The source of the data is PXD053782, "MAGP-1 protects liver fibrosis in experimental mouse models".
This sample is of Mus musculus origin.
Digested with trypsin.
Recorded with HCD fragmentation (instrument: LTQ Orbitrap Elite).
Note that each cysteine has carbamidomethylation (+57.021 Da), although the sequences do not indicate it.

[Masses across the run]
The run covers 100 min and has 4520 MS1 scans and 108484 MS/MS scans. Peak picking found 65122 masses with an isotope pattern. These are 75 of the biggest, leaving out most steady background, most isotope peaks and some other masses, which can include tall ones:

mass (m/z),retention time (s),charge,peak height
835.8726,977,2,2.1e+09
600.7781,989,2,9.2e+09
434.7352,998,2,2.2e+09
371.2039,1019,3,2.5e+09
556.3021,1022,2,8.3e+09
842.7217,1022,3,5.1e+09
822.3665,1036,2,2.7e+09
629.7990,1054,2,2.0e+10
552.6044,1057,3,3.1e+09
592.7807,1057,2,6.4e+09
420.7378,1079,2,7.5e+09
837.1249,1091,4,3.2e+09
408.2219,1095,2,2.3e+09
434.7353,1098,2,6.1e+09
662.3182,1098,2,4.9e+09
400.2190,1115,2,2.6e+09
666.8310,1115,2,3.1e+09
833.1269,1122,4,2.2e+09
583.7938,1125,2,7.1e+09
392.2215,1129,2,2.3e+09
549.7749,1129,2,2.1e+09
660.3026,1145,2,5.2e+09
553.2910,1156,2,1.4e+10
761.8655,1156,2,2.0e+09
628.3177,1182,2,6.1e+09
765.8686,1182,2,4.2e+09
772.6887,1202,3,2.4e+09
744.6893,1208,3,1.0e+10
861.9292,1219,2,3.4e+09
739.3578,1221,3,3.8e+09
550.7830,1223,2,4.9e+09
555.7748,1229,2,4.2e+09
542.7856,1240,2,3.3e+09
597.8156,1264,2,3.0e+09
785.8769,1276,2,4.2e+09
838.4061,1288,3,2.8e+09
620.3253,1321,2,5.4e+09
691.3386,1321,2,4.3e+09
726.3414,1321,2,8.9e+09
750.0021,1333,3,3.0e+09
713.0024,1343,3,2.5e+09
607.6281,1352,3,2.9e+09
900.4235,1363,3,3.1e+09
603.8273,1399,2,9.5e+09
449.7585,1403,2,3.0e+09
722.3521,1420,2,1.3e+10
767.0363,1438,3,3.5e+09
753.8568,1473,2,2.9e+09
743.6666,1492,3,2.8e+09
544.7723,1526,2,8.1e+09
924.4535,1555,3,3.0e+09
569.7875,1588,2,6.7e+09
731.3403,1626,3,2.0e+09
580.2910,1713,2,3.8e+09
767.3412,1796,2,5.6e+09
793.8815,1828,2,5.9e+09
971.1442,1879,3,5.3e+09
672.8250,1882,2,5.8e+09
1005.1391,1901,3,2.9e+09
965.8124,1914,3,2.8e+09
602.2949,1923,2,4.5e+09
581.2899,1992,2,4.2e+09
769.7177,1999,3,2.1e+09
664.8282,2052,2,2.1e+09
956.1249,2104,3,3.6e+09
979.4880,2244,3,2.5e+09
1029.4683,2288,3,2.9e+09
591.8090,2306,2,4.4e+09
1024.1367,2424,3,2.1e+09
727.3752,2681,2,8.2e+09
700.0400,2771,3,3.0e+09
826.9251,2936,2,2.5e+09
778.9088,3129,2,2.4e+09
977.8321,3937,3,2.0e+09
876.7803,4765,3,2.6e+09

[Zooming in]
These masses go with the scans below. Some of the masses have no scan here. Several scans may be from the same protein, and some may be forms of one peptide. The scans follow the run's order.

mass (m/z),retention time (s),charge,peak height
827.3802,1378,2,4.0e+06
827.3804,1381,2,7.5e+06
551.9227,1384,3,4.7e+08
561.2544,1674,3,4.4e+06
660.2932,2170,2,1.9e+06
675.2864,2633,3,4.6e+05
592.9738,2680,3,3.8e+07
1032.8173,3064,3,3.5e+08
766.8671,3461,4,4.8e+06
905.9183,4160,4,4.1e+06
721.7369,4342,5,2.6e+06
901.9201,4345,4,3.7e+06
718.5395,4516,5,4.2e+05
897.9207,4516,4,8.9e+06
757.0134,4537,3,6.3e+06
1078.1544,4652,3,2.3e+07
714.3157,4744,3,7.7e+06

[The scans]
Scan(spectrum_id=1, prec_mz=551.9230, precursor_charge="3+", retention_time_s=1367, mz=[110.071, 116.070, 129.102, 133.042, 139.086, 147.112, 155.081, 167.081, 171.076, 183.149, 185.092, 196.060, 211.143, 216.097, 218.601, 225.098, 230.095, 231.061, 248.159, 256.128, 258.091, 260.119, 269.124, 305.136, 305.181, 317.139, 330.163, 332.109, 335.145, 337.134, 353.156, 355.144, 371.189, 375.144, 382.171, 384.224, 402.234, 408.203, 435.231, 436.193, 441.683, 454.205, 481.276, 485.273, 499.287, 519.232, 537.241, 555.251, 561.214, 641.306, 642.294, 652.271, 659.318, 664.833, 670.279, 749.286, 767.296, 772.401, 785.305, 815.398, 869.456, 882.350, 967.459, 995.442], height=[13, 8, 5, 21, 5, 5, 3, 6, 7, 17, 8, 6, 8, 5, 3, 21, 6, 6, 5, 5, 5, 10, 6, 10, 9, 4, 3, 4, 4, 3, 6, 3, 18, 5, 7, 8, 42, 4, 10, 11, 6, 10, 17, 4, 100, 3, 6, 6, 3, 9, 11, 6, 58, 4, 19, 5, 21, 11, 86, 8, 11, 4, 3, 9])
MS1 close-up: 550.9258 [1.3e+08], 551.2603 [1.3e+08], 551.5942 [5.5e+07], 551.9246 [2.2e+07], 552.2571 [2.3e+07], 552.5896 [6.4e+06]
Ion assignments: imm. H 110.07, y2-NH3++ 116.07, y1-H2O 129.10, imm. C(cam) 133.04, y1 147.11, internal PG 155.08, internal PL-CO 183.15, internal PL 211.14, internal SQ 216.10, b4-H2O++ 218.60, b2 225.10, internal CP-CO 230.10, internal DD 231.06, y2 248.16, internal PGT 256.13, internal CP 258.09, b5-H2O++ 269.12, y3 305.18, y6++ 330.16, internal TDD 332.11, b3-H2O 335.15, b3 353.16, internal CPP 355.14, y4-H2O 384.22, y4 402.23, y8++ 435.23, b4-H2O 436.19, b8++ 441.68, b4 454.21, y5-H2O 481.28, y5 499.29, b5-H2O 537.24, b5 555.25, y6-H2O 641.31, y6-NH3 642.29, b6-H2O 652.27, y6 659.32, b6 670.28, b7-H2O 767.30, y7 772.40, b7 785.31, y8 869.46, b8 882.35, y9-NH3 967.46, b9 995.44
Candidates, best first: {"HSQTTDDPLCPPGTK": "99%"}

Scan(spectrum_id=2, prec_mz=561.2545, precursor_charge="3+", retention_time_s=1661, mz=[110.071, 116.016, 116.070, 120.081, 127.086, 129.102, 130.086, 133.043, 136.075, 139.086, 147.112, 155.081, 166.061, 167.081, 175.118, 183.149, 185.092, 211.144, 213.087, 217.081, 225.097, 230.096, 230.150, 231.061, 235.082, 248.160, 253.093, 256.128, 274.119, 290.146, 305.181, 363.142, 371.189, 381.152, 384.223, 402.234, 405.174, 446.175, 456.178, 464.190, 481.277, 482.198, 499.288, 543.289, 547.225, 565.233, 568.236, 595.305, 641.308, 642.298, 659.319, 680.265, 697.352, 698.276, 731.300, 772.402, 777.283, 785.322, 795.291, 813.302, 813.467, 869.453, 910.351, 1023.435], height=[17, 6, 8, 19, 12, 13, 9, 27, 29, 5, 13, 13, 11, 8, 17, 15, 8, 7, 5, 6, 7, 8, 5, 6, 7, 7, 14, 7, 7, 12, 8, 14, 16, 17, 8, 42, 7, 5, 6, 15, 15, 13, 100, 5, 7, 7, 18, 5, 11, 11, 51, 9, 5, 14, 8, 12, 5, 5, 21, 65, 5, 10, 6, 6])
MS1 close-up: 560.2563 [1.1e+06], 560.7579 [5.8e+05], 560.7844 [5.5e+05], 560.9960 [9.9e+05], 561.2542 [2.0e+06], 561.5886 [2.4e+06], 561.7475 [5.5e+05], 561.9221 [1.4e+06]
Compared with scan 1, this peptide measures about 27.99 Da heavier. Shared peaks include that scan's y1, y2, y3, y4, y5, y6, y7 and y8. Moved by the same mass: scan 1's b2 to 253.09, b3 to 381.15, b4 to 482.20, b6 to 698.28, b7 to 813.30.
Ion assignments: imm. H 110.07, y2-NH3++ 116.07, internal PG-CO 127.09, y1-H2O 129.10, y1-NH3 130.09, imm. C(cam) 133.04, y1 147.11, internal PG 155.08, b1 166.06, internal PL-CO 183.15, internal DP-CO 185.09, internal PL 211.14, internal DP 213.09, internal TD 217.08, a2 225.10, y2-H2O 230.15, internal DD 231.06, b2-H2O 235.08, y2 248.16, b2 253.09, internal PGT 256.13, y3 305.18, b3-H2O 363.14, b3 381.15, y4-H2O 384.22, y4 402.23, b4-H2O 464.19, y5-H2O 481.28, b4 482.20, y5 499.29, b5-H2O 565.23, y6-H2O 641.31, y6 659.32, b6-H2O 680.27, b6 698.28, y7 772.40, b7-H2O 795.29, b7 813.30, y8 869.45, b8 910.35, b9 1023.44
Candidates, best first: {"(fo)-HSQTTDDPLCPPGTK": "80%", "HS(fo)QTTDDPLCPPGTK": "10%", "other": "10%"}
The site of the modification is ambiguous.

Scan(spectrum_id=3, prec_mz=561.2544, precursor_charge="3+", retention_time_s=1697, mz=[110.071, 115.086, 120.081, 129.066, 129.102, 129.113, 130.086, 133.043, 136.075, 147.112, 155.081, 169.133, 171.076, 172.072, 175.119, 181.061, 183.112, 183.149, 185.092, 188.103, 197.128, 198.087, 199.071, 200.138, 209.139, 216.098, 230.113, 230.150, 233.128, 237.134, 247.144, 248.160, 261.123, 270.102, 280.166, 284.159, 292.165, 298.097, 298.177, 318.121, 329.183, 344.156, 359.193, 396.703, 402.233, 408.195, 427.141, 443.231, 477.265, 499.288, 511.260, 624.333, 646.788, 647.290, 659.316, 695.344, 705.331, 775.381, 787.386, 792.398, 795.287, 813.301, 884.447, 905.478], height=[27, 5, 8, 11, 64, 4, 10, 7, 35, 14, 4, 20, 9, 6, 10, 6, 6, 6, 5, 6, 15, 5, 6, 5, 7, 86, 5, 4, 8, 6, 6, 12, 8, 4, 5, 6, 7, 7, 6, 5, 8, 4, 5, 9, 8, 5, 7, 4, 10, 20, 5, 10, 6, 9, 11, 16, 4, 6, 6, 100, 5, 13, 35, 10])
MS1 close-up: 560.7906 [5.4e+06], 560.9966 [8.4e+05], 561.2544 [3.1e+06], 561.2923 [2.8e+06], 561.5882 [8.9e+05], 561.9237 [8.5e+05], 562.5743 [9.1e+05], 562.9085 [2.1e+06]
Ion assignments: imm. H 110.07, y1-H2O 129.10, y1-NH3 130.09, imm. C(cam) 133.04, y1 147.11, y2-H2O 230.15, y2 248.16, y4 402.23, y5 499.29, y6 659.32, b7-H2O 795.29, b7 813.30
Candidates, best first: {"(fo)-HSQTTDDPLCPPGTK": "25%", "HS(fo)QTTDDPLCPPGTK": "10%", "other": "65%"}
The site of the modification is ambiguous.

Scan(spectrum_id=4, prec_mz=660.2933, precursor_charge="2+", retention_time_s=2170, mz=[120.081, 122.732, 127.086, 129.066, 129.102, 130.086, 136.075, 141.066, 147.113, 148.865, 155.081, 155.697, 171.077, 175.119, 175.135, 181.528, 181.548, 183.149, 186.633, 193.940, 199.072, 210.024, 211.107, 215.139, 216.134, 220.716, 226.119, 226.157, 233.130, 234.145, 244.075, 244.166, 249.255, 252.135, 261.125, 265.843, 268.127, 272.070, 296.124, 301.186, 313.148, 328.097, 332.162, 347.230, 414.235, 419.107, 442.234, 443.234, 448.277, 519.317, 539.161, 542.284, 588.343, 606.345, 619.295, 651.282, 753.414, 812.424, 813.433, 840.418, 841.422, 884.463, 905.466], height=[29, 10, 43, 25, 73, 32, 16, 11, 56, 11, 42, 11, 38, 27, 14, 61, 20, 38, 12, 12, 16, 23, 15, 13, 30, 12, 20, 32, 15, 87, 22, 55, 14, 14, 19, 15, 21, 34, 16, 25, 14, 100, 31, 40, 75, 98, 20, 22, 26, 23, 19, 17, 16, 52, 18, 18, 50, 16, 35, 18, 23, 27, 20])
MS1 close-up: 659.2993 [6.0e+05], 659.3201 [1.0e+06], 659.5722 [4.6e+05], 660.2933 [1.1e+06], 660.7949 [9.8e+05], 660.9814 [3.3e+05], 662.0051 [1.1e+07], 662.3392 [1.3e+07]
Ion assignments: imm. F 120.08, y1-H2O 129.10, y1-NH3 130.09, y1 147.11, y2-H2O 216.13, y2 234.15, b2-NH3 272.07, y3 347.23, b3-NH3 419.11, y4 448.28, y5 519.32, y6 606.35, p-H2O++ 651.28, y7 753.41, y8 884.46
Candidates, best first: {"QCM(ox)MFSATLSK": "98%"}

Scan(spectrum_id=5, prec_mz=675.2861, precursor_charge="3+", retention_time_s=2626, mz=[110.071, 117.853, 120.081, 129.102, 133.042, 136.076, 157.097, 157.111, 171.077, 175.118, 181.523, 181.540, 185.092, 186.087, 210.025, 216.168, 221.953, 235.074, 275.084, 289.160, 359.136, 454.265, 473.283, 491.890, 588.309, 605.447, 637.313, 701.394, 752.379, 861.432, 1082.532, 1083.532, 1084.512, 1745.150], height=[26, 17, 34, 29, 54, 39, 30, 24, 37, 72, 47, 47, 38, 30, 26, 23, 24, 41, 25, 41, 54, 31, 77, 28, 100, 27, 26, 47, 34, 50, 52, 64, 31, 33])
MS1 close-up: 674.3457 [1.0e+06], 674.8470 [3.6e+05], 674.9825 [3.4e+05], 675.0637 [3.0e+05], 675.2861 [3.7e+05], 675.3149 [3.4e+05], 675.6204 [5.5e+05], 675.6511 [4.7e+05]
Ion assignments: imm. C(cam) 133.04, a2 157.10, y1 175.12, b2 185.09, y2 289.16, b5 454.27, y4 473.28, y5 588.31, y6 701.39, y7 861.43
Candidates, best first: {"SPVGLDCCNCCLDLANR": "99%"}

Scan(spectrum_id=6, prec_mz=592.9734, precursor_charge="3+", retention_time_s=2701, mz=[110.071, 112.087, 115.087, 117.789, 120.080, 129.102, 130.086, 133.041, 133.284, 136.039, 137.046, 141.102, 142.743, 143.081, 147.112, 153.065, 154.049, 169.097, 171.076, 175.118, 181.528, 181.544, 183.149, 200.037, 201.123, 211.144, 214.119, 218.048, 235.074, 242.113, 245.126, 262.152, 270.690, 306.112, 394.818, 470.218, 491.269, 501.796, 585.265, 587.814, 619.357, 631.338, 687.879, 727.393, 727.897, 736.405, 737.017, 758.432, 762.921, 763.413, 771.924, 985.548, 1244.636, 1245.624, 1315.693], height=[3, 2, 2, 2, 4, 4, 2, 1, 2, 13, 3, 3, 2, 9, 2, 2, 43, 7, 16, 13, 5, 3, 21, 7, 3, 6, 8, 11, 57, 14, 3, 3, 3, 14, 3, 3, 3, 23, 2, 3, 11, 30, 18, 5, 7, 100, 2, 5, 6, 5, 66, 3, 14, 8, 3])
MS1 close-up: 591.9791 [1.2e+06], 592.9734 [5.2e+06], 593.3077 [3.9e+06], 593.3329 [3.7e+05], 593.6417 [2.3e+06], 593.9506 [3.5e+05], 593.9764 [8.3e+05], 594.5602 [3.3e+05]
Ion assignments: imm. R-NH3 112.09, imm. F 120.08, internal AP-CO 141.10, internal AP 169.10, b2-CH4SO 171.08, y1 175.12, internal PI-CO 183.15, internal IS 201.12, internal PI 211.14, b2 235.07, b3-CH4SO 242.11, y2-NH3 245.13, y2 262.15, b3 306.11, y13+++ 491.27, y8++ 501.80, b6-H2O 585.27, y10++ 587.81, y5 619.36, y11++ 631.34, y12++ 687.88, y13-H2O++ 727.39, y13-NH3++ 727.90, y13++ 736.41, y6-NH3 758.43, y14-H2O++ 762.92, y14-NH3++ 763.41, y14++ 771.92, y11-NH3 1244.64
Candidates, best first: {"SM(ox)APISGDNIRPFISR": "99%"}

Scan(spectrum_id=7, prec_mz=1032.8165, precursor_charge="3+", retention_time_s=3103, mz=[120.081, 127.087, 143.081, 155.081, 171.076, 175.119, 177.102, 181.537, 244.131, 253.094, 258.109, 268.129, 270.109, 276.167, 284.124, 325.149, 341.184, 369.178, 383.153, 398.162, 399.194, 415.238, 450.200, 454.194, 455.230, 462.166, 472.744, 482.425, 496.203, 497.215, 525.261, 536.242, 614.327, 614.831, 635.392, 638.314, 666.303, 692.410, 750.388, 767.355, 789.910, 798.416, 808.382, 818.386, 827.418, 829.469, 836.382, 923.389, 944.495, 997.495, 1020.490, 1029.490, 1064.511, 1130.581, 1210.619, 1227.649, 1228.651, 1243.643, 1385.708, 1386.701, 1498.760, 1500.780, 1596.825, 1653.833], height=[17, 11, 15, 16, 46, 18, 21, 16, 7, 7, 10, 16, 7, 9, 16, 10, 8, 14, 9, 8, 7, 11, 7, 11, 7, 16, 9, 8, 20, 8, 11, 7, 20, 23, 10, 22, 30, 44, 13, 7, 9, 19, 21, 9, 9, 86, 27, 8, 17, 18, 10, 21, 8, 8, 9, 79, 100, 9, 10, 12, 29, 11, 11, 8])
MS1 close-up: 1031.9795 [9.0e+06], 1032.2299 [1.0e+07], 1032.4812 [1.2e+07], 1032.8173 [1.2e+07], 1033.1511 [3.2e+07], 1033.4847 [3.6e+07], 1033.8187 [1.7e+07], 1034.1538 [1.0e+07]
Ion assignments: imm. F 120.08, y1 175.12, a2 177.10, internal P(ox)GS 258.11, internal P(ox)GP 268.13, internal GPD 270.11, y2 276.17, internal P(ox)GP(ox) 284.12, internal GPP(ox)G 325.15, internal GLP(ox)G 341.18, internal PP(ox)GT 369.18, y7++ 415.24, internal P(ox)GP(ox)P(ox)G 454.19, internal P(ox)GSM(ox)G 462.17, internal P(ox)P(ox)GPD 496.20, y11++ 614.33, y11++ M+1 614.83, y5 635.39, y6 692.41, y15-NH3++ 789.91, y15++ 798.42, y7 829.47, y8 944.50, y20-NH3++ 1020.49, y10 1130.58, y11-NH3 1210.62, y11 1227.65, y11 M+1 1228.65, y13 1385.71, y13 M+1 1386.70, y14 1498.76
Candidates, best first: {"GFP(ox)GP(ox)P(ox)GPDGLP(ox)GSM(ox)GPP(ox)GTPSVDHGFLVTR": "15%", "GFP(ox)GPP(ox)GP(ox)DGLP(ox)GSM(ox)GPP(ox)GTPSVDHGFLVTR": "15%", "GFP(ox)GP(ox)P(ox)GP(ox)DGLP(ox)GSMGPP(ox)GTPSVDHGFLVTR": "5%", "other": "65%"}
The site of the modification is ambiguous.

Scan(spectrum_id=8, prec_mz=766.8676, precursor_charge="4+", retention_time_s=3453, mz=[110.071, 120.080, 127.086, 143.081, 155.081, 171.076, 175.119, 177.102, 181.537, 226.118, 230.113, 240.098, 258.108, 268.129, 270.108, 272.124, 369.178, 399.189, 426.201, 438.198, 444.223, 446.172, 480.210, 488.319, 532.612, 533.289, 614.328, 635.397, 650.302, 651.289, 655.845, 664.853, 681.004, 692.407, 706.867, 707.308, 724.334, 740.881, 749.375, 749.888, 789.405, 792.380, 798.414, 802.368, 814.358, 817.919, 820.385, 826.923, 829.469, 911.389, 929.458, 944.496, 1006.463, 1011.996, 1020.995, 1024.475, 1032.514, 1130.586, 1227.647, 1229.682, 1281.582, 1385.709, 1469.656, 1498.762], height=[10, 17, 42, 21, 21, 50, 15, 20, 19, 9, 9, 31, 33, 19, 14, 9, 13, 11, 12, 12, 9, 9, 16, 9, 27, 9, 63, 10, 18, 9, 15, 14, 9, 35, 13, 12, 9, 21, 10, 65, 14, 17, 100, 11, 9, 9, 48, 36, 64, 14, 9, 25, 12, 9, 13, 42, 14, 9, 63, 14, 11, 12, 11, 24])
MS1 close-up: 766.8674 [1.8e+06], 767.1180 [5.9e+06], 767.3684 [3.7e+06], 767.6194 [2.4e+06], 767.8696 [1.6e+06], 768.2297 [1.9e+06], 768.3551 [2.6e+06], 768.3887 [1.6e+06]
Ion assignments: imm. H 110.07, imm. F 120.08, internal GP-CO 127.09, internal P(ox)G-CO 143.08, internal GP 155.08, internal P(ox)G 171.08, y1 175.12, a2 177.10, internal P(ox)GS-H2O 240.10, internal P(ox)GS 258.11, internal P(ox)GP 268.13, internal GPD 270.11, internal P(ox)GT 272.12, internal PP(ox)GT 369.18, internal DGLP(ox) 399.19, internal P(ox)GPP(ox)G 438.20, internal P(ox)GSMG 446.17, internal PP(ox)GPD 480.21, y4 488.32, y15+++ 532.61, y11++ 614.33, y5 635.40, y12-H2O++ 655.85, y12++ 664.85, y20+++ 681.00, y6 692.41, y14-H2O++ 740.88, y14++ 749.89, y15-H2O++ 789.41, y15++ 798.41, y16-H2O++ 817.92, y16++ 826.92, y7 829.47, b10 911.39, y8 944.50, b11-H2O 1006.46, y20-H2O++ 1012.00, y20++ 1021.00, b11 1024.48, y10 1130.59, y11 1227.65, b14 1281.58, y13 1385.71, b16 1469.66, y14 1498.76
Candidates, best first: {"GFP(ox)GPP(ox)GPDGLP(ox)GSMGPP(ox)GTPSVDHGFLVTR": "60%", "other": "40%"}

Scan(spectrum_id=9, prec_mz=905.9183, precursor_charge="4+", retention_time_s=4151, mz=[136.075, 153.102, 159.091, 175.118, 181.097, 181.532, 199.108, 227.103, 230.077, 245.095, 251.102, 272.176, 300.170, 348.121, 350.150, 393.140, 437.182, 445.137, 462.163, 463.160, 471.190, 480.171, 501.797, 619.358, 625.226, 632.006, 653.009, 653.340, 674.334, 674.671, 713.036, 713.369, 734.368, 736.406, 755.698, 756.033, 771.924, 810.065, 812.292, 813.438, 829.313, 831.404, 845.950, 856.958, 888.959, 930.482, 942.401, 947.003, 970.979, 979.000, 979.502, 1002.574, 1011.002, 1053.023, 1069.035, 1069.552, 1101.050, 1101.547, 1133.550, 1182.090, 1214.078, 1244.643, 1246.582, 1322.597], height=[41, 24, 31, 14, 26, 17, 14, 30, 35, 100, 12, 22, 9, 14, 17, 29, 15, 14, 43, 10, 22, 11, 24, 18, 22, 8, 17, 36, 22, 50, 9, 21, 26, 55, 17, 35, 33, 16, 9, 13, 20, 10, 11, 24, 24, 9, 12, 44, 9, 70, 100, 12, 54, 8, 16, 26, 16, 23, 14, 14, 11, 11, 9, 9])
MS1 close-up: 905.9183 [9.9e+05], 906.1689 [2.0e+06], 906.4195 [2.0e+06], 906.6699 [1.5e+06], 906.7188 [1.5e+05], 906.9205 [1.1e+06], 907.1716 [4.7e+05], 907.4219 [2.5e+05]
Ion assignments: imm. Y 136.08, imm. W 159.09, y1 175.12, b2 230.08, b3 393.14, internal SYW 437.18, b4-H2O 462.16, internal PEPM(ox) 471.19, b4 480.17, y8++ 501.80, y5 619.36, b5-H2O 625.23, y18+++ 674.33, y18+++ M+1 674.67, y13++ 736.41, y20+++ 755.70, y20+++ M+1 756.03, y14++ 771.92, b6-NH3 812.29, b6 829.31, y16-CH4SO++ 856.96, y16++ 888.96, b7 942.40, y18-CH4SO++ 979.00, y18-CH4SO++ M+1 979.50, y8 1002.57, y18++ 1011.00, y11-NH3 1244.64
Candidates, best first: {"NDYSYWLSTPEPM(ox)PM(ox)SM(ox)APISGDNIRPFISR": "10%", "NDYSYWLSTPEPM(ox)P(ox)MSM(ox)APISGDNIRPFISR": "5%", "NDYSYWLSTPEP(ox)MPM(ox)SM(ox)APISGDNIRPFISR": "5%", "NDYSYWLSTP(ox)EPMPM(ox)SM(ox)APISGDNIRPFISR": "5%", "other": "75%"}
The site of the modification is ambiguous.

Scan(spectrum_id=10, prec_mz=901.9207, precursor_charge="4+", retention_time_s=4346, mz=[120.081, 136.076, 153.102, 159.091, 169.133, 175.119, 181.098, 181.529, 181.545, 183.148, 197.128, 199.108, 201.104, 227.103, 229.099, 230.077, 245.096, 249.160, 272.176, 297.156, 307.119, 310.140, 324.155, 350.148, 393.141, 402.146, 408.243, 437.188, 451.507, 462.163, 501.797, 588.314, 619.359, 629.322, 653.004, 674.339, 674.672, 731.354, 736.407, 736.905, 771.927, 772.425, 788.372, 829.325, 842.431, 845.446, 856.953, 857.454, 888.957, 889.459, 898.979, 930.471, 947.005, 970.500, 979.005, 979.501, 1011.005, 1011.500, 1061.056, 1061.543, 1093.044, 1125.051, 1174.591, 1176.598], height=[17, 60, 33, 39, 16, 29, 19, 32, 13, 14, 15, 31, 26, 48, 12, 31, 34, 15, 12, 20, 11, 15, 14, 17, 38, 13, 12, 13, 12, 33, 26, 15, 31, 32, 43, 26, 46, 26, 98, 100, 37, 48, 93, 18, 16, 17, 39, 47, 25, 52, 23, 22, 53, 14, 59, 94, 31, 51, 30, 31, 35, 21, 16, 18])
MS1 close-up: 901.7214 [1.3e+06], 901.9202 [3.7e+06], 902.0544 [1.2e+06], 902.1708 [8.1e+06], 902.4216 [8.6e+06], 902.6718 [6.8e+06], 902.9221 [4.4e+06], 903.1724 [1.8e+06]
Compared with scan 6, the neutral mass is about 1827.76 Da heavier. Recurring here: scan 6's y1, y5, y8++, y13++ and y14++.
Ion assignments: imm. F 120.08, imm. Y 136.08, imm. W 159.09, y1 175.12, b2 230.08, internal PEP 324.16, b3 393.14, b4-H2O 462.16, y8++ 501.80, y5 619.36, y18+++ 674.34, y18+++ M+1 674.67, y13++ 736.41, y13++ M+1 736.91, y14++ 771.93, y14++ M+1 772.43, b6 829.33, y15++ 845.45, y16++ 888.96, y16++ M+1 889.46, y18-CH4SO++ 979.01, y18-CH4SO++ M+1 979.50, y18++ 1011.01, y18++ M+1 1011.50, y20++ 1125.05
Candidates, best first: {"NDYSYWLSTPEPMPM(ox)SM(ox)APISGDNIRPFISR": "85%", "other": "15%"}

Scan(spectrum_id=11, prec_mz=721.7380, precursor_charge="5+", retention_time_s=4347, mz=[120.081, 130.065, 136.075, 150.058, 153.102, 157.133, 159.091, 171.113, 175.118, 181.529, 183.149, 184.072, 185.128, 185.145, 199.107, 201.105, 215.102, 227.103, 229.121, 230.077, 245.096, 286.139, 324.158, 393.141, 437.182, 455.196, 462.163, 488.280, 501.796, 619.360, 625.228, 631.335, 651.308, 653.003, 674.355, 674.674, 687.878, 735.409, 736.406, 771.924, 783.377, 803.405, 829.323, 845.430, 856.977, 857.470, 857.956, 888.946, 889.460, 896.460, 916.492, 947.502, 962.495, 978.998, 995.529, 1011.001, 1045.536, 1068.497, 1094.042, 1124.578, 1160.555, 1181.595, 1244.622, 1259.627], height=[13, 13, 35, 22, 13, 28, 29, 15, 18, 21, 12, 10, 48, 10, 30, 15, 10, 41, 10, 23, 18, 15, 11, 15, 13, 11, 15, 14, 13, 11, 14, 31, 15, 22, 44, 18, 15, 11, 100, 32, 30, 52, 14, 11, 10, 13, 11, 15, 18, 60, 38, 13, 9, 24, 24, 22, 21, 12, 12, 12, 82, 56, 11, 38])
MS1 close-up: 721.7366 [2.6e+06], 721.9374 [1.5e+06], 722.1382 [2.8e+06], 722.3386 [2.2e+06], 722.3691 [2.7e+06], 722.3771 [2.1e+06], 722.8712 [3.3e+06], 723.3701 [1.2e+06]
Same neutral mass as scan 10, in a different charge state and at about the same time. Shared peaks include scan 10's b3, b6, y1, y5, y8++, y13++, y14++ and y18++.
Ion assignments: imm. F 120.08, imm. Y 136.08, imm. W 159.09, y1 175.12, b2 230.08, internal STP 286.14, internal PEP 324.16, b3 393.14, internal SYW 437.18, internal PEPM 455.20, b4-H2O 462.16, y8++ 501.80, y5 619.36, b5-H2O 625.23, y11++ 631.34, y12++ 687.88, y13++ 736.41, y14++ 771.92, b6 829.32, y18-CH4SO++ 979.00, y18++ 1011.00
Candidates, best first: {"NDYSYWLSTPEPMPM(ox)SM(ox)APISGDNIRPFISR": "85%", "other": "15%"}

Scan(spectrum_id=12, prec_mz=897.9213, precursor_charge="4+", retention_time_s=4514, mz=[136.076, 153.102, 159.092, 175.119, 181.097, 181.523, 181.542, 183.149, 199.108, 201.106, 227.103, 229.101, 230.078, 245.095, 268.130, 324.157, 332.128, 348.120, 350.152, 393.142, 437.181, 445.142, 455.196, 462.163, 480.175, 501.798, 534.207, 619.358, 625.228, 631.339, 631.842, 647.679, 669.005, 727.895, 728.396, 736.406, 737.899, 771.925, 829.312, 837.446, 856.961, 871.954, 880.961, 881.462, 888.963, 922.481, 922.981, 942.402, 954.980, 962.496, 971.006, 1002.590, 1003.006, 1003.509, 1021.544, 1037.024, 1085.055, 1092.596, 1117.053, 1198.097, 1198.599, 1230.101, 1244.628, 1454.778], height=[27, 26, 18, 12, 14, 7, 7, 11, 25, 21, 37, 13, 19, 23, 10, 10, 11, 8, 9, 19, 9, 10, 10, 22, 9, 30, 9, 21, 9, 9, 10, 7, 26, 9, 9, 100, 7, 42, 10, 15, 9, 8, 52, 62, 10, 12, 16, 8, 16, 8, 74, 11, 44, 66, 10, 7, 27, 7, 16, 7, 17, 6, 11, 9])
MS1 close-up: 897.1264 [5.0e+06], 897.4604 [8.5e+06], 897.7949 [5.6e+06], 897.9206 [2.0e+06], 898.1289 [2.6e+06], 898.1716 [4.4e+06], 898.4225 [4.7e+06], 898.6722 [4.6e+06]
Compared with scan 11, the neutral mass is about 16.00 Da lighter. The peaks in common include that scan's b3, b6, y1, y5, y8++, y11++, y13++ and y14++. Moved by the same mass, divided by the ion's charge: that scan's y18++ to 1003.01.
Ion assignments: imm. Y 136.08, imm. W 159.09, y1 175.12, internal TP-H2O 181.10, internal TP 199.11, internal PM-CO 201.11, internal PE 227.10, internal PM 229.10, b2 230.08, internal PM(ox) 245.10, internal PEP 324.16, internal PM(ox)S 332.13, internal YW 350.15, b3 393.14, internal SYW 437.18, internal PEPM 455.20, b4-H2O 462.16, b4 480.18, y8++ 501.80, internal PM(ox)SMA 534.21, y5 619.36, b5-H2O 625.23, y11++ 631.34, y11++ M+1 631.84, y18+++ 669.01, y13-NH3++ 727.90, y13-NH3++ M+1 728.40, y13++ 736.41, y14++ 771.93, b6 829.31, y15++ 837.45, y16-H2O++ 871.95, y16++ 880.96, y16++ M+1 881.46, b7 942.40, y18-CH4SO++ 971.01, y8 1002.59, y18++ 1003.01, y18++ M+1 1003.51, y20-CH4SO++ 1085.06, y20++ 1117.05, y22-CH4SO++ 1198.10, y22-CH4SO++ M+1 1198.60, y22++ 1230.10, y13-NH3 1454.78
Candidates, best first: {"NDYSYWLSTPEPMPM(ox)SMAPISGDNIRPFISR": "95%"}

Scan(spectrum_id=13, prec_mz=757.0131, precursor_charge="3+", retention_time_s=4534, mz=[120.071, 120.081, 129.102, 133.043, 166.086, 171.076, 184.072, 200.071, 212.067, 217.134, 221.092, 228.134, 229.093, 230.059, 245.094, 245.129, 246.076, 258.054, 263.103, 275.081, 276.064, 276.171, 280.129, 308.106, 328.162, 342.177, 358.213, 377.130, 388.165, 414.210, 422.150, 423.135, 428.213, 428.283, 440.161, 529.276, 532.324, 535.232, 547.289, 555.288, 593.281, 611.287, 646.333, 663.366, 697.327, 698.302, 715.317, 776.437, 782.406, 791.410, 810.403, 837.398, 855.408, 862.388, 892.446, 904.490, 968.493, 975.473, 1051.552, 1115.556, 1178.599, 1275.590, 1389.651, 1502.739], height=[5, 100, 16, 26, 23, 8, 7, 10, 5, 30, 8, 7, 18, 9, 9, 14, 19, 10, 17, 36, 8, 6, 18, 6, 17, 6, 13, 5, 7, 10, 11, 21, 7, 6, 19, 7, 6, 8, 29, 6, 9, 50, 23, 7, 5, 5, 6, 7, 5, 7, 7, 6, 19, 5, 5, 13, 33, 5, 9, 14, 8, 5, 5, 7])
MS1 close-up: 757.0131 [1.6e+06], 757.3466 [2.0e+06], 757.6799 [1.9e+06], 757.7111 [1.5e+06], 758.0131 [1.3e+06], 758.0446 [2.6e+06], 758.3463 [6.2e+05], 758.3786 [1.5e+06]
Ion assignments: imm. F 120.08, imm. C(cam) 133.04, y1 166.09, internal PF-CO 217.13, internal NI 228.13, internal NN 229.09, internal M(ox)P 245.09, internal PF 245.13, y2-NH3 263.10, internal CN 275.08, b2 276.17, y2 280.13, internal FC 308.11, internal NNV 328.16, internal NIN 342.18, internal PFL 358.21, internal CNI 388.17, y3-H2O 422.15, y3-NH3 423.14, b7++ 428.21, y3 440.16, internal LFCN 535.23, b5-CH4SO 547.29, b5-H2O 593.28, b5 611.29, b7-CH4SO 791.41, b7-H2O 837.40, b7 855.41, b8-CH4SO 904.49, b8 968.49, b9 1115.56, b10 1275.59
Candidates, best first: {"KFSTM(ox)PFLFCNINNVCNF": "99%"}

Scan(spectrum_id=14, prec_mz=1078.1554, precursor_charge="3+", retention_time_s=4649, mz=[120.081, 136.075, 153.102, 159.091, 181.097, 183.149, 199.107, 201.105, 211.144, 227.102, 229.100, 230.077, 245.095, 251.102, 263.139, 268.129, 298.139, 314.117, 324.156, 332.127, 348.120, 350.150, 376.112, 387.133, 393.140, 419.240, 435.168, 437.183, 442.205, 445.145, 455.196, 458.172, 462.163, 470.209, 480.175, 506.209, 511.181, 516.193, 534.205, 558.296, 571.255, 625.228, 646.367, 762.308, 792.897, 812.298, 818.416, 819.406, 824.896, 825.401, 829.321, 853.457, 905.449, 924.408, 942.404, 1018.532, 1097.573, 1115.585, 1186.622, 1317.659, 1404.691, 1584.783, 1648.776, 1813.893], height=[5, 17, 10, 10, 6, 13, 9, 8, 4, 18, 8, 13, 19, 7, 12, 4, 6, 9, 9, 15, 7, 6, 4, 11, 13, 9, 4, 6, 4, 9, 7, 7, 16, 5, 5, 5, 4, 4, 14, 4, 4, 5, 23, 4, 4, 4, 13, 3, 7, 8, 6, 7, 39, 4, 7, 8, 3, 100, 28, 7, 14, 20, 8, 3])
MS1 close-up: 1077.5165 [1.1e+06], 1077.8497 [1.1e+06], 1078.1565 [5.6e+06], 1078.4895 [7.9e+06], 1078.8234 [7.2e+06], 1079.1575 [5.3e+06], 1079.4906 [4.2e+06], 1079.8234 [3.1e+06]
Compared with scan 12, this peptide measures about 356.21 Da lighter. Shared peaks include that scan's b2, b3, b4, b6 and b7. Shifted by that mass, divided by the ion's charge: scan 12's y5 to 263.14 (y2 here), y8 to 646.37 (y5 here), y13++ to 558.30 (y10++ here), y18++ to 824.90 (y15++ here).
Ion assignments: imm. F 120.08, imm. Y 136.08, imm. W 159.09, internal TP-H2O 181.10, internal PI-CO 183.15, internal TP 199.11, internal PM-CO 201.11, internal PI 211.14, internal PE 227.10, internal PM 229.10, b2 230.08, internal PM(ox) 245.10, internal YS 251.10, y2 263.14, internal PM(ox)S-H2O 314.12, internal PEP 324.16, internal PM(ox)S 332.13, internal YW 350.15, b3-NH3 376.11, b3 393.14, y3 419.24, internal SYW 437.18, internal PEPM 455.20, b4-H2O 462.16, b4 480.18, internal PM(ox)SMA 534.21, y10++ 558.30, b5-H2O 625.23, y5 646.37, y15-CH4SO++ 792.90, y7 818.42, y15++ 824.90, y15++ M+1 825.40, b6 829.32, y8 905.45, b7 942.40, y9 1018.53, y10-H2O 1097.57, y10 1115.59, y11 1186.62, y12 1317.66, y13 1404.69, y15-CH4SO 1584.78, y15 1648.78
Candidates, best first: {"NDYSYWLSTPEPMPM(ox)SMAPISGDNIRPF": "55%", "NDYSYWLSTPEPMP(ox)MSMAPISGDNIRPF": "45%"}
The site of the modification is ambiguous.

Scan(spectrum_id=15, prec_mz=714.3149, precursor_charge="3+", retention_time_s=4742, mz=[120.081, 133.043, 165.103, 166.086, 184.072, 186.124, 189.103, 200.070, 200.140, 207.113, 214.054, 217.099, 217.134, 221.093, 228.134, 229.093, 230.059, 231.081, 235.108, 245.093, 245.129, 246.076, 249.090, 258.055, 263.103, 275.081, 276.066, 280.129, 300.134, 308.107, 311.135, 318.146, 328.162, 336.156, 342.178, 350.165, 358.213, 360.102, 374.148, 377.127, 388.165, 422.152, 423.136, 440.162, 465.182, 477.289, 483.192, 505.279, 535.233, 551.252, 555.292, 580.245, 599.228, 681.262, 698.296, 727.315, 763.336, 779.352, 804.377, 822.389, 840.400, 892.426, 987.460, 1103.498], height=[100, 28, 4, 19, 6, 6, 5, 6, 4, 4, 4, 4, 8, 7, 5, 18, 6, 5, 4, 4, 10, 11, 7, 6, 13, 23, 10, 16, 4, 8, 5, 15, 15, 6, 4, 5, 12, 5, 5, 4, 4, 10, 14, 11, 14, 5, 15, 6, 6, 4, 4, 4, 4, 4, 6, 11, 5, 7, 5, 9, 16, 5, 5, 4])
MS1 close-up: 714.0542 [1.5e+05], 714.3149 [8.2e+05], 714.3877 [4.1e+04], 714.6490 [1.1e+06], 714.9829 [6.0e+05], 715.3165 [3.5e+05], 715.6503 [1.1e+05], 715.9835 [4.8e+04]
Compared with scan 13, this peptide measures about 128.09 Da lighter. Recurring here: scan 13's y1, y2 and y3. Shifted by that mass: scan 13's b5 to 483.19 (b4 here), b7 to 727.32 (b6 here), b8 to 840.40 (b7 here), b9 to 987.46 (b8 here).
Ion assignments: imm. F 120.08, imm. C(cam) 133.04, y1 166.09, internal NI-CO 200.14, a2 207.11, b2-H2O 217.10, internal PF-CO 217.13, internal NI 228.13, internal NN 229.09, internal TM(ox)-H2O 231.08, b2 235.11, internal PF 245.13, internal TM(ox) 249.09, y2-NH3 263.10, internal CN 275.08, y2 280.13, internal FC 308.11, b3-H2O 318.15, internal NNV 328.16, b3 336.16, internal NIN 342.18, internal PFL 358.21, internal NVC 374.15, internal CNI 388.17, y3-H2O 422.15, y3-NH3 423.14, y3 440.16, b4-H2O 465.18, b4 483.19, internal PFLF 505.28, internal LFCN 535.23, b5 580.25, b6 727.32, internal PFLFCN 779.35, b7-H2O 822.39, b7 840.40, b8 987.46
Candidates, best first: {"FSTM(ox)PFLFCNINNVCNF": "99%"}

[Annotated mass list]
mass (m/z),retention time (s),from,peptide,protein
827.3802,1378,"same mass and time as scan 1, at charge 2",HSQTTDDPLCPPGTK,Col4a1
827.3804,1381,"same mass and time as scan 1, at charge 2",HSQTTDDPLCPPGTK,Col4a1
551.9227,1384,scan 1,HSQTTDDPLCPPGTK,Col4a1
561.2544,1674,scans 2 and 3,(fo)-HSQTTDDPLCPPGTK (site uncertain),Col4a1
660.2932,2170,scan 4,QCM(ox)MFSATLSK,Ddx39a
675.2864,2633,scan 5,SPVGLDCCNCCLDLANR,Tsc22d3 (or a close relative)
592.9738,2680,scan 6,SM(ox)APISGDNIRPFISR,Col4a1
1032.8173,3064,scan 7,GFP(ox)GP(ox)P(ox)GPDGLP(ox)GSM(ox)GPP(ox)GTPSVDHGFLVTR (only a guess),"Col4a1, if the peptide is right"
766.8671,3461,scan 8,GFP(ox)GPP(ox)GPDGLP(ox)GSMGPP(ox)GTPSVDHGFLVTR (uncertain),"Col4a1, if the peptide is right"
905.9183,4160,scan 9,NDYSYWLSTPEPM(ox)PM(ox)SM(ox)APISGDNIRPFISR (only a guess),"Col4a1, if the peptide is right"
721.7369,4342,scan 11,NDYSYWLSTPEPMPM(ox)SM(ox)APISGDNIRPFISR,Col4a1
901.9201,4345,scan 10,NDYSYWLSTPEPMPM(ox)SM(ox)APISGDNIRPFISR,Col4a1
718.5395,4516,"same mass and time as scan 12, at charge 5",NDYSYWLSTPEPMPM(ox)SMAPISGDNIRPFISR,Col4a1
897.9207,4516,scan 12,NDYSYWLSTPEPMPM(ox)SMAPISGDNIRPFISR,Col4a1
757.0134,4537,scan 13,KFSTM(ox)PFLFCNINNVCNF,Col4a1
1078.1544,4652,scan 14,NDYSYWLSTPEPMPM(ox)SMAPISGDNIRPF (site uncertain),Col4a1
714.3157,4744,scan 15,FSTM(ox)PFLFCNINNVCNF,Col4a1

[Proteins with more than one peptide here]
- Scans 1, 2, 6, 10, 11, 12, 13, 14 and 15: 6 peptides of Collagen alpha-1(IV) chain (Col4a1, P02463). These scans cover residues 1451-1465, 1496-1513 and 1517-1547 of its 1669 residues. Scans 3, 7, 8 and 9 may belong here too.